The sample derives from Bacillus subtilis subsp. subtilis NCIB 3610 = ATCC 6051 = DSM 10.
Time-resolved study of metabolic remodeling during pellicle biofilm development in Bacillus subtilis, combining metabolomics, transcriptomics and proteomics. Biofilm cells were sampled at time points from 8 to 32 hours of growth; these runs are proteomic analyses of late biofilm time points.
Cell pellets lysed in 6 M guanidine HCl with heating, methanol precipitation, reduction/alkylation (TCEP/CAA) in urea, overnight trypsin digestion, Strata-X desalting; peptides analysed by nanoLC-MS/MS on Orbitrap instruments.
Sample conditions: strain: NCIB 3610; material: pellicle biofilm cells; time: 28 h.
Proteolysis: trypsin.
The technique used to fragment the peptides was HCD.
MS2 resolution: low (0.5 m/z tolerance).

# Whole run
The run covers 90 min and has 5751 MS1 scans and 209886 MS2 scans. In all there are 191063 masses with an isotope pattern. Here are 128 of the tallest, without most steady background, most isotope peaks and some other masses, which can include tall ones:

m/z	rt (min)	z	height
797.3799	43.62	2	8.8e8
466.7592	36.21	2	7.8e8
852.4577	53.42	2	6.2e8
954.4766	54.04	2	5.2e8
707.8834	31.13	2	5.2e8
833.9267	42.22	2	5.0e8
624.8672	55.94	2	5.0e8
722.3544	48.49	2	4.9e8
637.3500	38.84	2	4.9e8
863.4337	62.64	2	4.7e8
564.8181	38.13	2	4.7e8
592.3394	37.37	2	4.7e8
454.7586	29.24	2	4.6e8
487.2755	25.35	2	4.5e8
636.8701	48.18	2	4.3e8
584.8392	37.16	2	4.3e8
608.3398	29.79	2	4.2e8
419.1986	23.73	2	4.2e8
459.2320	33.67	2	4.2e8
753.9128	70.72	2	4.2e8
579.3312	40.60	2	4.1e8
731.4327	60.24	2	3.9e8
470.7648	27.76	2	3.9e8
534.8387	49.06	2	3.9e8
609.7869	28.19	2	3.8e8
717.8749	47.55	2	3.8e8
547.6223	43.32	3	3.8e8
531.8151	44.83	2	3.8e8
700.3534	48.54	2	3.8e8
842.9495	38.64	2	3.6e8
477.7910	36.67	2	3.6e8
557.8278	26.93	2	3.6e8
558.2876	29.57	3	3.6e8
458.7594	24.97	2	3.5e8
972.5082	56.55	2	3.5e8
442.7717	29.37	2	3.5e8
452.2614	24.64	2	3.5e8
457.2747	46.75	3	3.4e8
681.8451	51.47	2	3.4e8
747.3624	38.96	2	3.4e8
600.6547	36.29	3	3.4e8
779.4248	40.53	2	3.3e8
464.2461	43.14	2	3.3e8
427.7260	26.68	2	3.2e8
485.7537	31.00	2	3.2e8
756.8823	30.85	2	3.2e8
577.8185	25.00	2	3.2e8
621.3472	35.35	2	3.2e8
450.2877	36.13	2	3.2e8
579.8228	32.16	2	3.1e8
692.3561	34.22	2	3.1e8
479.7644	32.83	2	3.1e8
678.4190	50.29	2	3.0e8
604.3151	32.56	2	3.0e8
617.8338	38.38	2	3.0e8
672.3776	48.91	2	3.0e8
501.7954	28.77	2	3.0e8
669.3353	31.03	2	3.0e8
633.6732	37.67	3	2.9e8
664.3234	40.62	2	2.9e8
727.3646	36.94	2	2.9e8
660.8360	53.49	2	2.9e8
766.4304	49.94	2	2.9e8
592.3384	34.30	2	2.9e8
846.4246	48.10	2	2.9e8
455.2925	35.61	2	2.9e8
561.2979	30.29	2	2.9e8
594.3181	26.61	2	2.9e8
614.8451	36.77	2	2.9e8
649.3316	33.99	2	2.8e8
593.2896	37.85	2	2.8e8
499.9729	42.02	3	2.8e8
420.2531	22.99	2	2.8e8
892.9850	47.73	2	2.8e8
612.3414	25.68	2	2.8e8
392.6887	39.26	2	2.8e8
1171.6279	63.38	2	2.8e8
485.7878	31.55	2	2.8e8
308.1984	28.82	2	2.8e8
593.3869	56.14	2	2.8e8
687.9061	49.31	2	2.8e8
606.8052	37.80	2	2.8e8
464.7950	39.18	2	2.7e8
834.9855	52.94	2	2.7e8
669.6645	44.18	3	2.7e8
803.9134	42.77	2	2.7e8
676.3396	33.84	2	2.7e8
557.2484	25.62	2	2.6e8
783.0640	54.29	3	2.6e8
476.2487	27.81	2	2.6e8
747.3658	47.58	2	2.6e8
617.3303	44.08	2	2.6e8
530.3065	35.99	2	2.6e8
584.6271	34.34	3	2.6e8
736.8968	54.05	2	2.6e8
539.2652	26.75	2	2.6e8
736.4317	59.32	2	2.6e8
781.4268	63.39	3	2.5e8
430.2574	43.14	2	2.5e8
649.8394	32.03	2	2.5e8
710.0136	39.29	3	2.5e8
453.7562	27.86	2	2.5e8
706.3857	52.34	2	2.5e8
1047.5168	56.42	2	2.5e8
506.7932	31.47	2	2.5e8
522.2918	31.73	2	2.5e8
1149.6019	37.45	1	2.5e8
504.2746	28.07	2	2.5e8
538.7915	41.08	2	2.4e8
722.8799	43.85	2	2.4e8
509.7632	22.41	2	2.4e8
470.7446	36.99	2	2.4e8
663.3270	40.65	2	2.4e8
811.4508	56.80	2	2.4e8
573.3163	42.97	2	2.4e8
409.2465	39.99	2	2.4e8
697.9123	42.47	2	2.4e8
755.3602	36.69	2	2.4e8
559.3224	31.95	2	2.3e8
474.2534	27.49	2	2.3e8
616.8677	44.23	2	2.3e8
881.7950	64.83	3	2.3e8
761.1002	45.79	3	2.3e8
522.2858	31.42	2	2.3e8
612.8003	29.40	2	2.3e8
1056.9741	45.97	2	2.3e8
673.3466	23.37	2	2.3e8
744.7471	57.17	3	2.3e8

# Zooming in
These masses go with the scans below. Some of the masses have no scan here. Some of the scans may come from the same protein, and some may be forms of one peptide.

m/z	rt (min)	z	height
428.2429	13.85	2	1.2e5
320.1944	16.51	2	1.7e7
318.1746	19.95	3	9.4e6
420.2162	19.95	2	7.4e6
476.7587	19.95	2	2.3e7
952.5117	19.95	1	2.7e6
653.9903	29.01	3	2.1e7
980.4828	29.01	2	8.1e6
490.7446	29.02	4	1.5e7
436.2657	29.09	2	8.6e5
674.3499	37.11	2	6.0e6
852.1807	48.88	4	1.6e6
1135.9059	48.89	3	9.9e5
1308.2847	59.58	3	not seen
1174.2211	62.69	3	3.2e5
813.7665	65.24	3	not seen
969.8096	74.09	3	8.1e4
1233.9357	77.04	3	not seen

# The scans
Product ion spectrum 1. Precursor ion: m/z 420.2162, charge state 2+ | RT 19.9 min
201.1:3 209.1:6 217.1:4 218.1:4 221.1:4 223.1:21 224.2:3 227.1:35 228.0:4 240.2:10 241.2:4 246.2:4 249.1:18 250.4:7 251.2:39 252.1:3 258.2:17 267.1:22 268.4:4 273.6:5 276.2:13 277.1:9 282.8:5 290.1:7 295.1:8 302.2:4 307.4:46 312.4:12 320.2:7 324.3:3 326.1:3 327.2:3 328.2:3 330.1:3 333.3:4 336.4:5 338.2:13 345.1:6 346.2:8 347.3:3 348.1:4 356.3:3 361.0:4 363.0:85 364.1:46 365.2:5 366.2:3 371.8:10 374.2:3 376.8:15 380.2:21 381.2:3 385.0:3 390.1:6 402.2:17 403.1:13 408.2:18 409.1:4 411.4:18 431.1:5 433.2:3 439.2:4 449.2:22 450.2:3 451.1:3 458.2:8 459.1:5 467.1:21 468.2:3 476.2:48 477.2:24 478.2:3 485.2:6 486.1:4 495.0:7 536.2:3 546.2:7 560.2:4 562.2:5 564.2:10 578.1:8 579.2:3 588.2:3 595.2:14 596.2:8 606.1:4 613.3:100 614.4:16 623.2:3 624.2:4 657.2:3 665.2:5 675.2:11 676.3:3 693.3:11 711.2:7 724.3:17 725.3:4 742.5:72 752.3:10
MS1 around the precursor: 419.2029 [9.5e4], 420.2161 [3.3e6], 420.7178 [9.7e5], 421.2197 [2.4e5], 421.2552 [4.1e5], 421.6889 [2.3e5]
Ions assigned:
209.1,b2-H2O+
227.1,b2+
276.2,y2+
307.4,y5++
345.1,y3-H2O+
371.8,y6++
411.4,p-H2O++
476.2,y4+
564.2,b5+
613.3,y5+
614.4,y5+ 13C
675.2,b6-H2O+
676.3,b6-H2O+ 13C
693.3,b6+
742.5,y6+
Plausible peptides:
  PEHLSEK [secure]
From: Acireductone dioxygenase (mtnD, O31669)

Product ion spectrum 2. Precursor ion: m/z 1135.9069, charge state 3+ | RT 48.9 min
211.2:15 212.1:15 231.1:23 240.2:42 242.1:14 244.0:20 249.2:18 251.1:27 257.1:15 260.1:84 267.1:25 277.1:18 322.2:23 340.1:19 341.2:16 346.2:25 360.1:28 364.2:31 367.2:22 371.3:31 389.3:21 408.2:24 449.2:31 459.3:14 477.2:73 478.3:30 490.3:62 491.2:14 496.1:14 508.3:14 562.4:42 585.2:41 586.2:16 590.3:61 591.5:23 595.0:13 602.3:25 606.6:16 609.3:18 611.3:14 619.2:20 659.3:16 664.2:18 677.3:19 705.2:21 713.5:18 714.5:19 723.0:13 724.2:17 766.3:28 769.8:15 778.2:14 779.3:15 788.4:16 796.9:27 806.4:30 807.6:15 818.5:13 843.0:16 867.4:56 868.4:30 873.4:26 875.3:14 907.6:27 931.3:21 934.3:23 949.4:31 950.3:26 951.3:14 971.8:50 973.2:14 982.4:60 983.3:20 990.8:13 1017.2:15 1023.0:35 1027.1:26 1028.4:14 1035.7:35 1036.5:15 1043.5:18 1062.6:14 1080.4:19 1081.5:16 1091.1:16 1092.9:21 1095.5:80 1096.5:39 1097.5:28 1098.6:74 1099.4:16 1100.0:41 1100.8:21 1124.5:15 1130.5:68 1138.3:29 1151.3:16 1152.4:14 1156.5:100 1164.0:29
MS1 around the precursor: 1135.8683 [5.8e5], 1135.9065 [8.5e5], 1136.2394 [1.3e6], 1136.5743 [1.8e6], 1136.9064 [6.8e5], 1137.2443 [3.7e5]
Ions assigned:
211.2,b2+
260.1,y2+
340.1,b3+
389.3,y3+
477.2,b4+
478.3,b4+ 13C
490.3,y4+
491.2,y4+ 13C
590.3,b5+
591.5,b5+ 13C
619.2,y5+
659.3,b6-H2O+
677.3,b6+
766.3,y6+
788.4,b7-H2O+
806.4,b7+
843.0,b14++
867.4,y7+
868.4,y7+ 13C
907.6,b15++
971.8,b16++
982.4,y8+
983.3,y8+ 13C
1023.0,y25+++
1035.7,b17++
1095.5,y9+
1096.5,y9+ 13C
1100.0,b18++
1156.5,b19++
Plausible peptides:
  LPEHLSEKYDLTEEEKQQILDTFETEIK [secure]
From: Acireductone dioxygenase (mtnD, O31669)

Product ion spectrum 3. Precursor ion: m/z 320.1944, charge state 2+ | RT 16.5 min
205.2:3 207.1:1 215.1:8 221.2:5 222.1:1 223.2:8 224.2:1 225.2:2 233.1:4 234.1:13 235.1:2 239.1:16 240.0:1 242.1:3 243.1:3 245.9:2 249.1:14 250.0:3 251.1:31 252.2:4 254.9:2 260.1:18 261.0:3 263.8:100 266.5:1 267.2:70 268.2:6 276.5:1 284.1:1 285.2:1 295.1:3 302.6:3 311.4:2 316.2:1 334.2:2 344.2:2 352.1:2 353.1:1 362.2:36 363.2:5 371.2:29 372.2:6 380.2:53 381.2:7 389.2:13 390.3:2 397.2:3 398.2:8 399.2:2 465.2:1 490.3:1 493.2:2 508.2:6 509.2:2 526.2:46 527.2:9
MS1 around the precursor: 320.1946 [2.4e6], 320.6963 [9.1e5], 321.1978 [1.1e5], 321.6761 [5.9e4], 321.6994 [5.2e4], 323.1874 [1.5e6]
Ions assigned: -
Plausible peptides: unknown

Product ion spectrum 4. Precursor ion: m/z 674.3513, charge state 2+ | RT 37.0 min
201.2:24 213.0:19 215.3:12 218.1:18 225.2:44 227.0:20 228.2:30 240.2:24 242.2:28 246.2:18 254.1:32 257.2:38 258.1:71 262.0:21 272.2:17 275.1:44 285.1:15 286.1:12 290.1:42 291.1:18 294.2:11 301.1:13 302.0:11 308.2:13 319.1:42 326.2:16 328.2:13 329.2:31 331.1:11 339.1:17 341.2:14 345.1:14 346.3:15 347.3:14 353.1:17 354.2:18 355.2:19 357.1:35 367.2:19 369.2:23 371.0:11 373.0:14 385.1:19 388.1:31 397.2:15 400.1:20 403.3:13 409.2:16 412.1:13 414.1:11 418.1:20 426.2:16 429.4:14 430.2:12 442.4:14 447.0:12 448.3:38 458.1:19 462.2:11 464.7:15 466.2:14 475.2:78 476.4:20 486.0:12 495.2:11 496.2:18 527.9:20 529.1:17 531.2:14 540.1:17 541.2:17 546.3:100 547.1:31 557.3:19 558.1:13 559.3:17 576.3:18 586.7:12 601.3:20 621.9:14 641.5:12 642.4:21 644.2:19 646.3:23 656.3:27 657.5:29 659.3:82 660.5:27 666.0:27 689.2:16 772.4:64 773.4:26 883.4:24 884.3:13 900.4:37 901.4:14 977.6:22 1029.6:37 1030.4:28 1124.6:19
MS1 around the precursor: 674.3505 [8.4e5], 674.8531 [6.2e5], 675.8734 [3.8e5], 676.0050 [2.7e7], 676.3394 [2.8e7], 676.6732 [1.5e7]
Ions assigned:
257.2,y2-H2O+
258.1,y2-NH3+
275.1,y2+
301.1,b3-H2O+
319.1,b3+
388.1,y3+
448.3,b4+
475.2,y4+
476.4,y4+ 13C
546.3,y5+
547.1,y5+ 13C
576.3,b5+
659.3,y6+
689.2,b6+
772.4,y7+
773.4,y7+ 13C
900.4,y8+
901.4,y8+ 13C
1029.6,y9+
1030.4,y9+ 13C
Plausible peptides:
  TGC[+57.0215]EQLLASIQK [secure]
From: Low molecular weight protein-tyrosine-phosphatase YfkJ (yfkJ, O35016)

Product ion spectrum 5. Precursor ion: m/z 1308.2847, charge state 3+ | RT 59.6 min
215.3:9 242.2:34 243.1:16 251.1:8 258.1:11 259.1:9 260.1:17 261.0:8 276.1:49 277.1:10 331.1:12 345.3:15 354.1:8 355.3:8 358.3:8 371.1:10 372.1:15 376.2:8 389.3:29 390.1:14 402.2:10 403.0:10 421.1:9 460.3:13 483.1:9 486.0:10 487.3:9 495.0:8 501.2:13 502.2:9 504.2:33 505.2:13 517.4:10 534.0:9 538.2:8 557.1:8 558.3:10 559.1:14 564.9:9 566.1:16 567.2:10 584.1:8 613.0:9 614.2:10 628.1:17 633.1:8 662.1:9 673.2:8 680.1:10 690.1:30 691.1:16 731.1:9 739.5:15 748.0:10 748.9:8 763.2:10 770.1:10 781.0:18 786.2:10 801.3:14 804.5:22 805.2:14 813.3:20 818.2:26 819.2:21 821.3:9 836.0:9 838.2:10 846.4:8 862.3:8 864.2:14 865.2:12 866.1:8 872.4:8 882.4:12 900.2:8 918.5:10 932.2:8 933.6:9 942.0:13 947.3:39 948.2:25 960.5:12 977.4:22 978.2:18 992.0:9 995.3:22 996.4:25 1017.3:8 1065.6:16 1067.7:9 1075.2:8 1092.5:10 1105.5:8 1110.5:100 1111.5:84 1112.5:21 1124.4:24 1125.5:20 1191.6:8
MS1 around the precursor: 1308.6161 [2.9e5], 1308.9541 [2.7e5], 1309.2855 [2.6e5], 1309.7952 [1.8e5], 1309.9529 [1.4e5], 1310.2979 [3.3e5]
Ions assigned:
251.1,b2+
258.1,y2-H2O+
276.1,y2+
389.3,y3+
495.0,b4+
504.2,y4+
505.2,y4+ 13C
566.1,b5+
680.1,b6+
690.1,y5+
691.1,y5+ 13C
763.2,b7-H2O+
818.2,y6+
862.3,b15++
864.2,b8-H2O+
882.4,b8+
932.2,b17-H2O++
947.3,y7+
948.2,y7+ 13C
977.4,b9-H2O+
995.3,b9+
1110.5,y8+
1111.5,y8+ 13C
1124.4,b10+
1125.5,b10+ 13C
Plausible peptides:
  IHDEANTTIENQEEVASFLDSQEVIYEQWDITR [secure]
From: Acireductone dioxygenase (mtnD, O31669)

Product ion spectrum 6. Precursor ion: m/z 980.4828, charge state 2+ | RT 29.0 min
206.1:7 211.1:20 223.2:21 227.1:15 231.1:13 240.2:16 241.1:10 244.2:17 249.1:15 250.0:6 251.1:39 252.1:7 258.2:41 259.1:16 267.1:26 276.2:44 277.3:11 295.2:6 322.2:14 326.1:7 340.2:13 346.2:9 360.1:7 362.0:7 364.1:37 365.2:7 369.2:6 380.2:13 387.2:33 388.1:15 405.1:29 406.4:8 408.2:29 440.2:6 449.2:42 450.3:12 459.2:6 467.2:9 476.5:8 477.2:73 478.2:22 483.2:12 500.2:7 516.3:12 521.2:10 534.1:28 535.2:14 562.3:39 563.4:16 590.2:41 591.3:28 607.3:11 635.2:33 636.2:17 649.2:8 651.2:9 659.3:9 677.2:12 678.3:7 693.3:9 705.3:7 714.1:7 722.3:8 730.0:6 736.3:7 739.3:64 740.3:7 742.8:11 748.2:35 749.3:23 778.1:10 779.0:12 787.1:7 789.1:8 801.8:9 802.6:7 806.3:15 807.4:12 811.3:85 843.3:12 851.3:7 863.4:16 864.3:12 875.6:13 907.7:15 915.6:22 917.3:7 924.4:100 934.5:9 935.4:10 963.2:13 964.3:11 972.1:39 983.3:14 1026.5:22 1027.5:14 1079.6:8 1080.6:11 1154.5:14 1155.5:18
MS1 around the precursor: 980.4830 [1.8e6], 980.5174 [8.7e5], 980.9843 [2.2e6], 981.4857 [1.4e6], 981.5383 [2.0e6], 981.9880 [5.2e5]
Relative to scan 2, the neutral mass is about 1445.75 Da lighter. The peaks in common include that scan's b2+, b3+, b4+, b5+, b6+ and b7+.
Ions assigned:
211.1,b2+
276.2,y2+
322.2,b3-H2O+
340.2,b3+
405.1,y3+
449.2,a4+
459.2,b4-H2O+
477.2,b4+
478.2,b4+ 13C
534.1,y4+
562.3,a5+
590.2,b5+
635.2,y5+
636.2,y5+ 13C
659.3,b6-H2O+
677.2,b6+
678.3,b6+ 13C
748.2,y6+
806.3,b7+
811.3,y13++
863.4,y7+
875.6,y14++
917.3,b8-NH3+
924.4,y15++
934.5,b8+
1026.5,y8+
1027.5,y8+ 13C
1154.5,y9+
Plausible peptides:
  LPEHLSEKYDLTEEEK [secure]
From: Acireductone dioxygenase (mtnD, O31669)

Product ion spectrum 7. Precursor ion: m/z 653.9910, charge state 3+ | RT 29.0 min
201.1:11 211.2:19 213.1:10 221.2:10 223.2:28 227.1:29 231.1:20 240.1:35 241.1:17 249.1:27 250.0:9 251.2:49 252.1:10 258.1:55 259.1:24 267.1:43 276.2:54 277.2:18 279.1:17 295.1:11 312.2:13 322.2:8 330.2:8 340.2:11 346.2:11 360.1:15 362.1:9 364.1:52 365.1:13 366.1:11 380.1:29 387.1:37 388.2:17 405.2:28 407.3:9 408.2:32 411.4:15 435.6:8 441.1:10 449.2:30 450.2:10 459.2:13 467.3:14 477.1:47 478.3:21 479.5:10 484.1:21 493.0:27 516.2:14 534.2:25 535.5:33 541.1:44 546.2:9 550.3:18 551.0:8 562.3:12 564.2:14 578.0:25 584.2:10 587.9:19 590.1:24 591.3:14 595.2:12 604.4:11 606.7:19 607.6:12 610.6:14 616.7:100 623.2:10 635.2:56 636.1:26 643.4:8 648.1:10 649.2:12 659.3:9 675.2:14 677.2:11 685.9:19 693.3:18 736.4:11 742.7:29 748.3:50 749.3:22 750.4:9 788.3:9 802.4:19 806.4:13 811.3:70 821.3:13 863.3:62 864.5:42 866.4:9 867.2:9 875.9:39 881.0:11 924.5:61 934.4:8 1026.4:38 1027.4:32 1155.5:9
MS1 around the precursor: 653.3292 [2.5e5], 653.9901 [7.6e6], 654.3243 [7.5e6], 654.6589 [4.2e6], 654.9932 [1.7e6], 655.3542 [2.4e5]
Same neutral mass as scan 6, in a different charge state and at about the same time. Recurring here: that scan's y3+, y4+, y5+, y6+, y7+, y8+, y13++ and y14++.
Ions assigned:
276.2,y2+
312.2,a3+
340.2,b3+
405.2,y3+
477.1,b4+
478.3,b4+ 13C
516.2,y4-H2O+
534.2,y4+
541.1,y13+++
562.3,a5+ or b14+++
606.7,b10++
635.2,y5+
636.1,y5+ 13C
648.1,p-H2O+++
659.3,b6-H2O+
677.2,b6+
685.9,y11++
748.3,y6+
749.3,y6+ 13C
788.3,b7-H2O+
806.4,b7+
811.3,y13++
863.3,y7+
864.5,y7+ 13C
875.9,y14++
934.4,b8+
1026.4,y8+
1027.4,y8+ 13C
Plausible peptides:
  LPEHLSEKYDLTEEEK [secure]
From: Acireductone dioxygenase (mtnD, O31669)

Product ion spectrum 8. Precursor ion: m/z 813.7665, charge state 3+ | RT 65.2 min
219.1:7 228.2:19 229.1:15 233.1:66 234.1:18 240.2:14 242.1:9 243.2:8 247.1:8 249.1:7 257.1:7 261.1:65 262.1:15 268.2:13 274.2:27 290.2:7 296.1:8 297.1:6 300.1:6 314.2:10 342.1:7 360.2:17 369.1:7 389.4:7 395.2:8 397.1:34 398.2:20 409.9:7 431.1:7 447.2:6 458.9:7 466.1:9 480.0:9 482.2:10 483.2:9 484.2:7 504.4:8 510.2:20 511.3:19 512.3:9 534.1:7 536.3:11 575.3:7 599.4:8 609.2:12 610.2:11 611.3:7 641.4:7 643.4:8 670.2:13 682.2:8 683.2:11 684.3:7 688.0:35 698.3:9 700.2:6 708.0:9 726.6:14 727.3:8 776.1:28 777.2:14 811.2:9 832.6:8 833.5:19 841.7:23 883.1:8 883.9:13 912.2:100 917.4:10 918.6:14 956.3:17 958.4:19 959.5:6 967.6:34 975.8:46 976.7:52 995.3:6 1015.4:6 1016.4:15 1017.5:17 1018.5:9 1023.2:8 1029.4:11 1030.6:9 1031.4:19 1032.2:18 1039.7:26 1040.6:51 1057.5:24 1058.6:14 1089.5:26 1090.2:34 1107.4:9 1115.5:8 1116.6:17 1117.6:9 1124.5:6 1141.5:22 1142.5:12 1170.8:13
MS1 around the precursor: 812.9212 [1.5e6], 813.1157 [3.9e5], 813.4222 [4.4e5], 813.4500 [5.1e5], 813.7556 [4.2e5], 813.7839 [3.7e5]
Ions assigned:
233.1,a2+
257.1,y2-NH3+
261.1,b2+
274.2,y2+
360.2,b3+
447.2,b4+
480.0,b9++
504.4,b5+
536.3,y4+
683.2,y5+
698.3,b7+
811.2,b8+
956.3,y8+
958.4,b9+
959.5,b9+ 13C
1040.6,y19++
1057.5,b10+
1058.6,b10+ 13C
1090.2,y20++
1141.5,y10+
1142.5,y10+ 13C
1170.8,b11+
Plausible peptides:
  FIVSGHGIFVIQGKDGTFFDVR [secure]
From: a variant or close relative of Acireductone dioxygenase (mtnD, O31669)

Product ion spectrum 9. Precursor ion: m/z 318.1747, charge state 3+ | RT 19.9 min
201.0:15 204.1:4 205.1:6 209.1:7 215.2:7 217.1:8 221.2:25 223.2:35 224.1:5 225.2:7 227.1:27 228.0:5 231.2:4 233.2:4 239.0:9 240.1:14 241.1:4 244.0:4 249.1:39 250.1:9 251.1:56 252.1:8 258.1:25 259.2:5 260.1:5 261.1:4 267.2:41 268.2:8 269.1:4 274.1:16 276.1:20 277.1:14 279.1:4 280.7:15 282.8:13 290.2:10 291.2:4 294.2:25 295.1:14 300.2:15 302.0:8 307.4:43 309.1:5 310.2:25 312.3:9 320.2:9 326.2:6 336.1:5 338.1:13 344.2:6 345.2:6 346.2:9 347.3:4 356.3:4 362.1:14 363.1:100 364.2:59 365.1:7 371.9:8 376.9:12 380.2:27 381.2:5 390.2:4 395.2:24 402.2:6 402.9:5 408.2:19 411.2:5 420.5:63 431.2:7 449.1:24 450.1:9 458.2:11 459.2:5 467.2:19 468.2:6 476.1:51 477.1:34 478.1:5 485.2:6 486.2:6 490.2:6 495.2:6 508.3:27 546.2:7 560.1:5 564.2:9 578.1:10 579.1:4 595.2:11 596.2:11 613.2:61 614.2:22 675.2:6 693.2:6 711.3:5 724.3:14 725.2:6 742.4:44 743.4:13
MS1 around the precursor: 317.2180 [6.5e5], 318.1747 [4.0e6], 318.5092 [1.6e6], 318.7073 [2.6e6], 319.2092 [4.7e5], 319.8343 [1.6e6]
Relative to scan 1, this peptide measures about 113.08 Da heavier. The two peak together, so the shorter may have broken off the longer in the ion source. The peaks in common include scan 1's y2+, y4+, y5+, y5++, y6+ and y6++.
Ions assigned:
239.0,b4++ or y4++
258.1,y2-H2O+
276.1,y2+
307.4,y5++
363.1,y3+
371.9,y6++
420.5,y7++
476.1,y4+
613.2,y5+
614.2,y5+ 13C
742.4,y6+
743.4,y6+ 13C
Plausible peptides:
  LPEHLSEK [secure]
From: Acireductone dioxygenase (mtnD, O31669)

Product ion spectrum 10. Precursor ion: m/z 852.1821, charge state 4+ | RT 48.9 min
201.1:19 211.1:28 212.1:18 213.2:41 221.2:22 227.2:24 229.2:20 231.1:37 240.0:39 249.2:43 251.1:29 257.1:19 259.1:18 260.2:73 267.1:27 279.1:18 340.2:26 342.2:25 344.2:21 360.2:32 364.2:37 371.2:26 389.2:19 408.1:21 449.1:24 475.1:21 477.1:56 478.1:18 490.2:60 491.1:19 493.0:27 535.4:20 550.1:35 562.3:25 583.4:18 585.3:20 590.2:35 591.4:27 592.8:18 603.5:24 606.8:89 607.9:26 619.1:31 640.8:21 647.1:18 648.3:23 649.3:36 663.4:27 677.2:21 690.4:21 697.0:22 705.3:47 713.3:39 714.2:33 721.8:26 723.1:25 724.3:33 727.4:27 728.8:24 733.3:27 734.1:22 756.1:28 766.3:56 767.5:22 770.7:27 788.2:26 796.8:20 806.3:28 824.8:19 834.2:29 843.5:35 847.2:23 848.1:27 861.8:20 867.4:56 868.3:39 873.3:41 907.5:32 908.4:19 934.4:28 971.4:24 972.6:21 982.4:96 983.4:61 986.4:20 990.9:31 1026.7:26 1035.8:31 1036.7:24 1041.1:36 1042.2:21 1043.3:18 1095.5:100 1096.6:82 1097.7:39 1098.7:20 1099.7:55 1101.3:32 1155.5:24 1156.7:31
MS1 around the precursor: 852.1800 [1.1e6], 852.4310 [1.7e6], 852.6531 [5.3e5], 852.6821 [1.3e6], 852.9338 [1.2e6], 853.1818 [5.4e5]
Same neutral mass as scan 2, at another charge and at about the same time. The peaks in common include scan 2's y2+, y3+, y4+, y5+, y6+, y7+, y8+ and y9+.
Ions assigned:
211.1,b2+
260.2,y2+
340.2,b3+
389.2,y3+
477.1,b4+
478.1,b4+ 13C
490.2,y4+
491.1,y4+ 13C
562.3,a5+ or b14+++
590.2,b5+
606.8,b10++
619.1,y5+
663.4,b11++
766.3,y6+
806.3,b7+
867.4,y7+
868.3,y7+ 13C
907.5,b15++
934.4,b8+
971.4,b16++
982.4,y8+
983.4,y8+ 13C
990.9,y16++
1035.8,b17++
1041.1,y17++
1095.5,y9+
1096.6,y9+ 13C
1099.7,b18++
Plausible peptides:
  LPEHLSEKYDLTEEEKQQILDTFETEIK [secure]
From: Acireductone dioxygenase (mtnD, O31669)

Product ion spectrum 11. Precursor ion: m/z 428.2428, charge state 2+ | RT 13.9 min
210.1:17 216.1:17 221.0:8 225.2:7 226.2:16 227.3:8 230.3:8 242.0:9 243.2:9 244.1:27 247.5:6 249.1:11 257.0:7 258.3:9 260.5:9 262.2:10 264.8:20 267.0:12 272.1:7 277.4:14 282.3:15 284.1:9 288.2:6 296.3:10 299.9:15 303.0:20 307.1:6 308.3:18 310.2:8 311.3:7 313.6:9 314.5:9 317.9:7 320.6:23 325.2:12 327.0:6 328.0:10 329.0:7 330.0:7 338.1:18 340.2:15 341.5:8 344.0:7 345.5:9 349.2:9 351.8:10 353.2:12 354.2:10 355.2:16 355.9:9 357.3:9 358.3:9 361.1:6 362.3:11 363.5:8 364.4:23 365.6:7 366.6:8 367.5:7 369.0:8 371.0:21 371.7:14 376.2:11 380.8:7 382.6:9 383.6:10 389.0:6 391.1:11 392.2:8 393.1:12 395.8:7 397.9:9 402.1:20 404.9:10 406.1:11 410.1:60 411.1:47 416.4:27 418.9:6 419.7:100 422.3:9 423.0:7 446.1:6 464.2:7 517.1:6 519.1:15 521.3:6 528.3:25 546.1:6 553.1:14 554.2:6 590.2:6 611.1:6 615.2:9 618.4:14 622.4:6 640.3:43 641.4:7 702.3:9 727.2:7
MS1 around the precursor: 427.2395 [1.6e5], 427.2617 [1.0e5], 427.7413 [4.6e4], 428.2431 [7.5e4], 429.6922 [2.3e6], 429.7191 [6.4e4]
Ions assigned:
216.1,b2+
303.0,b3+ or y2+
416.4,y3+
419.7,p-H2O++
553.1,b5+ or y4+
622.4,y5-H2O+
640.3,y5+
641.4,y5+ 13C
Plausible peptides:
  NTSHIKR [secure]
From: Low molecular weight protein-tyrosine-phosphatase YfkJ (yfkJ, O35016)

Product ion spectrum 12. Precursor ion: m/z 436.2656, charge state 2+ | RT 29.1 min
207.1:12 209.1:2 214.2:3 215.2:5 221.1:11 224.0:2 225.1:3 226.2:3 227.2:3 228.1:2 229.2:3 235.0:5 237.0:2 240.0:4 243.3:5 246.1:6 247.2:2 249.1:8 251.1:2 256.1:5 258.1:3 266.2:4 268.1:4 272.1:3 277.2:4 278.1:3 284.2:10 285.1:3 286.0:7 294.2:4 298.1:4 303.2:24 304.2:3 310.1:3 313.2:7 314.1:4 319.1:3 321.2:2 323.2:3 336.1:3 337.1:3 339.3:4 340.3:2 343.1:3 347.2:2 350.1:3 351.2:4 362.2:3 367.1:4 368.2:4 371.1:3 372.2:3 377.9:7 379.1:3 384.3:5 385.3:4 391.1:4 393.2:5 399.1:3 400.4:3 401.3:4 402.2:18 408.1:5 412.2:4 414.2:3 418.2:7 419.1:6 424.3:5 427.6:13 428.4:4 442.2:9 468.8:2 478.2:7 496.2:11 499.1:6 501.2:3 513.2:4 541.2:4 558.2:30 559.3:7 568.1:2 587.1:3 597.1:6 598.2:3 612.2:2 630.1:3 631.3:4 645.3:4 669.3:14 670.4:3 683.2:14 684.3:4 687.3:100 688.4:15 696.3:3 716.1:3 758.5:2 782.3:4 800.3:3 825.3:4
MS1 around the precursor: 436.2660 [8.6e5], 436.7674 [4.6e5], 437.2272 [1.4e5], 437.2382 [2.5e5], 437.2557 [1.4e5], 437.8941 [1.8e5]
Ions assigned:
246.1,y2+
303.2,y3+
371.1,b4+
402.2,y4+
442.2,a5+
558.2,y6+
559.3,y6+ 13C
669.3,y7-H2O+
687.3,y7+
688.4,y7+ 13C
Plausible peptides:
  AIEGVVGVK [probable]
From: Protein SapB (sapB, Q45514)

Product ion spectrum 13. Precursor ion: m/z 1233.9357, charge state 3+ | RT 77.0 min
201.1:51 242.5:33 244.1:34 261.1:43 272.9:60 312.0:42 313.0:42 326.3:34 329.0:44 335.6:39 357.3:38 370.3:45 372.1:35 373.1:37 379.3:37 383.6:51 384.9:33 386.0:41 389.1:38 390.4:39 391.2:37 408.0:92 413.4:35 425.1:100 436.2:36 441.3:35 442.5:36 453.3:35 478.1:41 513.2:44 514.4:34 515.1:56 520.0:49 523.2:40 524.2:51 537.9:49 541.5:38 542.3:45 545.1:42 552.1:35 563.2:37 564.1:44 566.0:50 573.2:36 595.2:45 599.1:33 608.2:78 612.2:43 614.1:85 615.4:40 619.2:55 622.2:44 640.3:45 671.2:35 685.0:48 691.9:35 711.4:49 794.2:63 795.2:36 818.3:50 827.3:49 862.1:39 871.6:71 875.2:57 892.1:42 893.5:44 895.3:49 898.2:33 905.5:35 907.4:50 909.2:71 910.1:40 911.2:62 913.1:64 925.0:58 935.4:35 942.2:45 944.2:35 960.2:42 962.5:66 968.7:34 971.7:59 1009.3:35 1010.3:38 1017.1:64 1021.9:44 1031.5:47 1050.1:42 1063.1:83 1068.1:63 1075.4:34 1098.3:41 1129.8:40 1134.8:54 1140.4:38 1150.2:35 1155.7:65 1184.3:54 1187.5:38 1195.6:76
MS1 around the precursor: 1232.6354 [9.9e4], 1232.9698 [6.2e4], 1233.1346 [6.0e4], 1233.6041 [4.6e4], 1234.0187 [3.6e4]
Ions assigned: -
Plausible peptides: unidentified

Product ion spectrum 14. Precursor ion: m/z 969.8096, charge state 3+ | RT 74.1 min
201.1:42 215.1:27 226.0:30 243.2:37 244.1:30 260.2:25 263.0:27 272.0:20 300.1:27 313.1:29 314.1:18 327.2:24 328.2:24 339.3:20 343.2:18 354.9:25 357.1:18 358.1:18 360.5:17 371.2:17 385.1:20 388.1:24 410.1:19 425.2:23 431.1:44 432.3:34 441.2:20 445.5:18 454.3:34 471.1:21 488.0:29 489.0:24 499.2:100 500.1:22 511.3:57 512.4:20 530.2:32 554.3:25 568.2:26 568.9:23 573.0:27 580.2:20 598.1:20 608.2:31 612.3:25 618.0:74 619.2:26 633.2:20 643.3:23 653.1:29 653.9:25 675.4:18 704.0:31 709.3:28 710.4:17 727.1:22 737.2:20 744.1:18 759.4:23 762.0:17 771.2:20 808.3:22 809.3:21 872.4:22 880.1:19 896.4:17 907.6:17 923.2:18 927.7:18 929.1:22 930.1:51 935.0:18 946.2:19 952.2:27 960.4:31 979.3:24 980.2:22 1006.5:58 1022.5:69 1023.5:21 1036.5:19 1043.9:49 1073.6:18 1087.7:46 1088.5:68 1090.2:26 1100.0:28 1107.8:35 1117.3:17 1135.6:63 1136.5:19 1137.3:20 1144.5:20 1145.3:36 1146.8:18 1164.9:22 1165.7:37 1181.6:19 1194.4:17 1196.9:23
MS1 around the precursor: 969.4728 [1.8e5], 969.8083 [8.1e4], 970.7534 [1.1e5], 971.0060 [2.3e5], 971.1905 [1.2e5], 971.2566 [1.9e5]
Ions assigned: -
Plausible peptides: unidentified

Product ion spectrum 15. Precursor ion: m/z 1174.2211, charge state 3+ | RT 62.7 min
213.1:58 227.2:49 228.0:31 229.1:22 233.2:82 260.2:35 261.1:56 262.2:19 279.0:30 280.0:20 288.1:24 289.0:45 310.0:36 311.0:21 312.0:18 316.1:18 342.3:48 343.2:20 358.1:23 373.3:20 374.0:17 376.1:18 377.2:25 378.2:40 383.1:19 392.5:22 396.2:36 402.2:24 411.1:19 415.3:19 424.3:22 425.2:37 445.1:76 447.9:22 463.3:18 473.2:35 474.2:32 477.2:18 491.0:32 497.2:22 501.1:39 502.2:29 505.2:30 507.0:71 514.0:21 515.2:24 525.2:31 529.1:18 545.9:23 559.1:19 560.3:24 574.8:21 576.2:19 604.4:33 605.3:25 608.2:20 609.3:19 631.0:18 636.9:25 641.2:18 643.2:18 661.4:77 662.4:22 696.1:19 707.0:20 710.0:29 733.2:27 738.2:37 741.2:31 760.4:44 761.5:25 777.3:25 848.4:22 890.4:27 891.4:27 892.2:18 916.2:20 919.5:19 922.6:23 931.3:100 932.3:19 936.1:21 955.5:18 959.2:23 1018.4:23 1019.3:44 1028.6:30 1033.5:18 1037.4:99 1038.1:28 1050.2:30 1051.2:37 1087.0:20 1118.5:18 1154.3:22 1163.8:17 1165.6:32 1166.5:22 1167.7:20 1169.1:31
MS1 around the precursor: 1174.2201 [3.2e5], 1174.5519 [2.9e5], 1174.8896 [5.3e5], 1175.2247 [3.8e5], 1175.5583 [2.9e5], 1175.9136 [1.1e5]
Ions assigned:
227.2,b2+
260.2,y2+
342.3,b3+
373.3,y3+
505.2,b4+
604.4,b5+
661.4,y5+
662.4,y5+ 13C
760.4,y6+
761.5,y6+ 13C
848.4,b7+
931.3,y15++
1018.4,y8+
1037.4,y17++
1165.6,y9+
1166.5,y9+ 13C
Plausible peptides:
  LLDYVEDSDLADVPDPYYTGNFEEVC[+57.0215]QLIK [secure]
From: Low molecular weight protein-tyrosine-phosphatase YfkJ (yfkJ, O35016)

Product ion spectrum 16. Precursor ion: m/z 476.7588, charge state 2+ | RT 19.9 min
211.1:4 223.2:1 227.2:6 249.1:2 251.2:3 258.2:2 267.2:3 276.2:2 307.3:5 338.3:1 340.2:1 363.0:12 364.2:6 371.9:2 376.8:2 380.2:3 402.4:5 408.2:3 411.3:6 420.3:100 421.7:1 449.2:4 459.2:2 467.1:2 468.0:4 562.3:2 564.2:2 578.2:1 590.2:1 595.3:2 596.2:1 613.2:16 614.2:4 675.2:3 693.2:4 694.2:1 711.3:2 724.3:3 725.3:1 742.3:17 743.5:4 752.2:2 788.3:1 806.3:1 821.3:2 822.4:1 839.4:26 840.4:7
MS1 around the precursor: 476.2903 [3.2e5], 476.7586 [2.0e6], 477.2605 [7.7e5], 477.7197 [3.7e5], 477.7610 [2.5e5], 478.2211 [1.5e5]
Same neutral mass as scan 9, at another charge and at about the same time. The peaks in common include that scan's y3+, y5+, y5++, y6+ and y7++.
Ions assigned:
211.1,b2+
307.3,y5++
363.0,y3+
420.3,y7++
449.2,a4+
613.2,y5+
614.2,y5+ 13C
724.3,y6-H2O+
742.3,y6+
743.5,y6+ 13C
839.4,y7+
840.4,y7+ 13C
Plausible peptides:
  LPEHLSEK [secure]
From: Acireductone dioxygenase (mtnD, O31669)

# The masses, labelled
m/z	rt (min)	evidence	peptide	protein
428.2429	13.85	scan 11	NTSHIKR	yfkJ
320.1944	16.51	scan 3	no label	-
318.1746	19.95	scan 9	LPEHLSEK	mtnD
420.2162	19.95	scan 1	PEHLSEK	mtnD
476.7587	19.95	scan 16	LPEHLSEK	mtnD
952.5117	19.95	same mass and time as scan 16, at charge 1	LPEHLSEK	mtnD
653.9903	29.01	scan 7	LPEHLSEKYDLTEEEK	mtnD
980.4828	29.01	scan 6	LPEHLSEKYDLTEEEK	mtnD
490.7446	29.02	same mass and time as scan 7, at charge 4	LPEHLSEKYDLTEEEK	mtnD
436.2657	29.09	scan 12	AIEGVVGVK	sapB
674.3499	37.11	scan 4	TGC[+57.0215]EQLLASIQK	yfkJ
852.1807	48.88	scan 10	LPEHLSEKYDLTEEEKQQILDTFETEIK	mtnD
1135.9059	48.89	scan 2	LPEHLSEKYDLTEEEKQQILDTFETEIK	mtnD
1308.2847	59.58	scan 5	IHDEANTTIENQEEVASFLDSQEVIYEQWDITR	mtnD
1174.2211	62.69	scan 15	LLDYVEDSDLADVPDPYYTGNFEEVC[+57.0215]QLIK	yfkJ
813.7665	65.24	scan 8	FIVSGHGIFVIQGKDGTFFDVR	a variant or close relative of mtnD
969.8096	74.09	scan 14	no label	-
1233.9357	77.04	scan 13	no label	-

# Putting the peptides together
- Scans 1, 2, 5, 6, 7, 8, 9, 10 and 16: 6 peptides of Acireductone dioxygenase (mtnD, O31669) or of its close relatives.
- Scans 4, 11 and 15: 3 peptides of Low molecular weight protein-tyrosine-phosphatase YfkJ (yfkJ, O35016). These scans cover residues 104-152 of its 156 residues.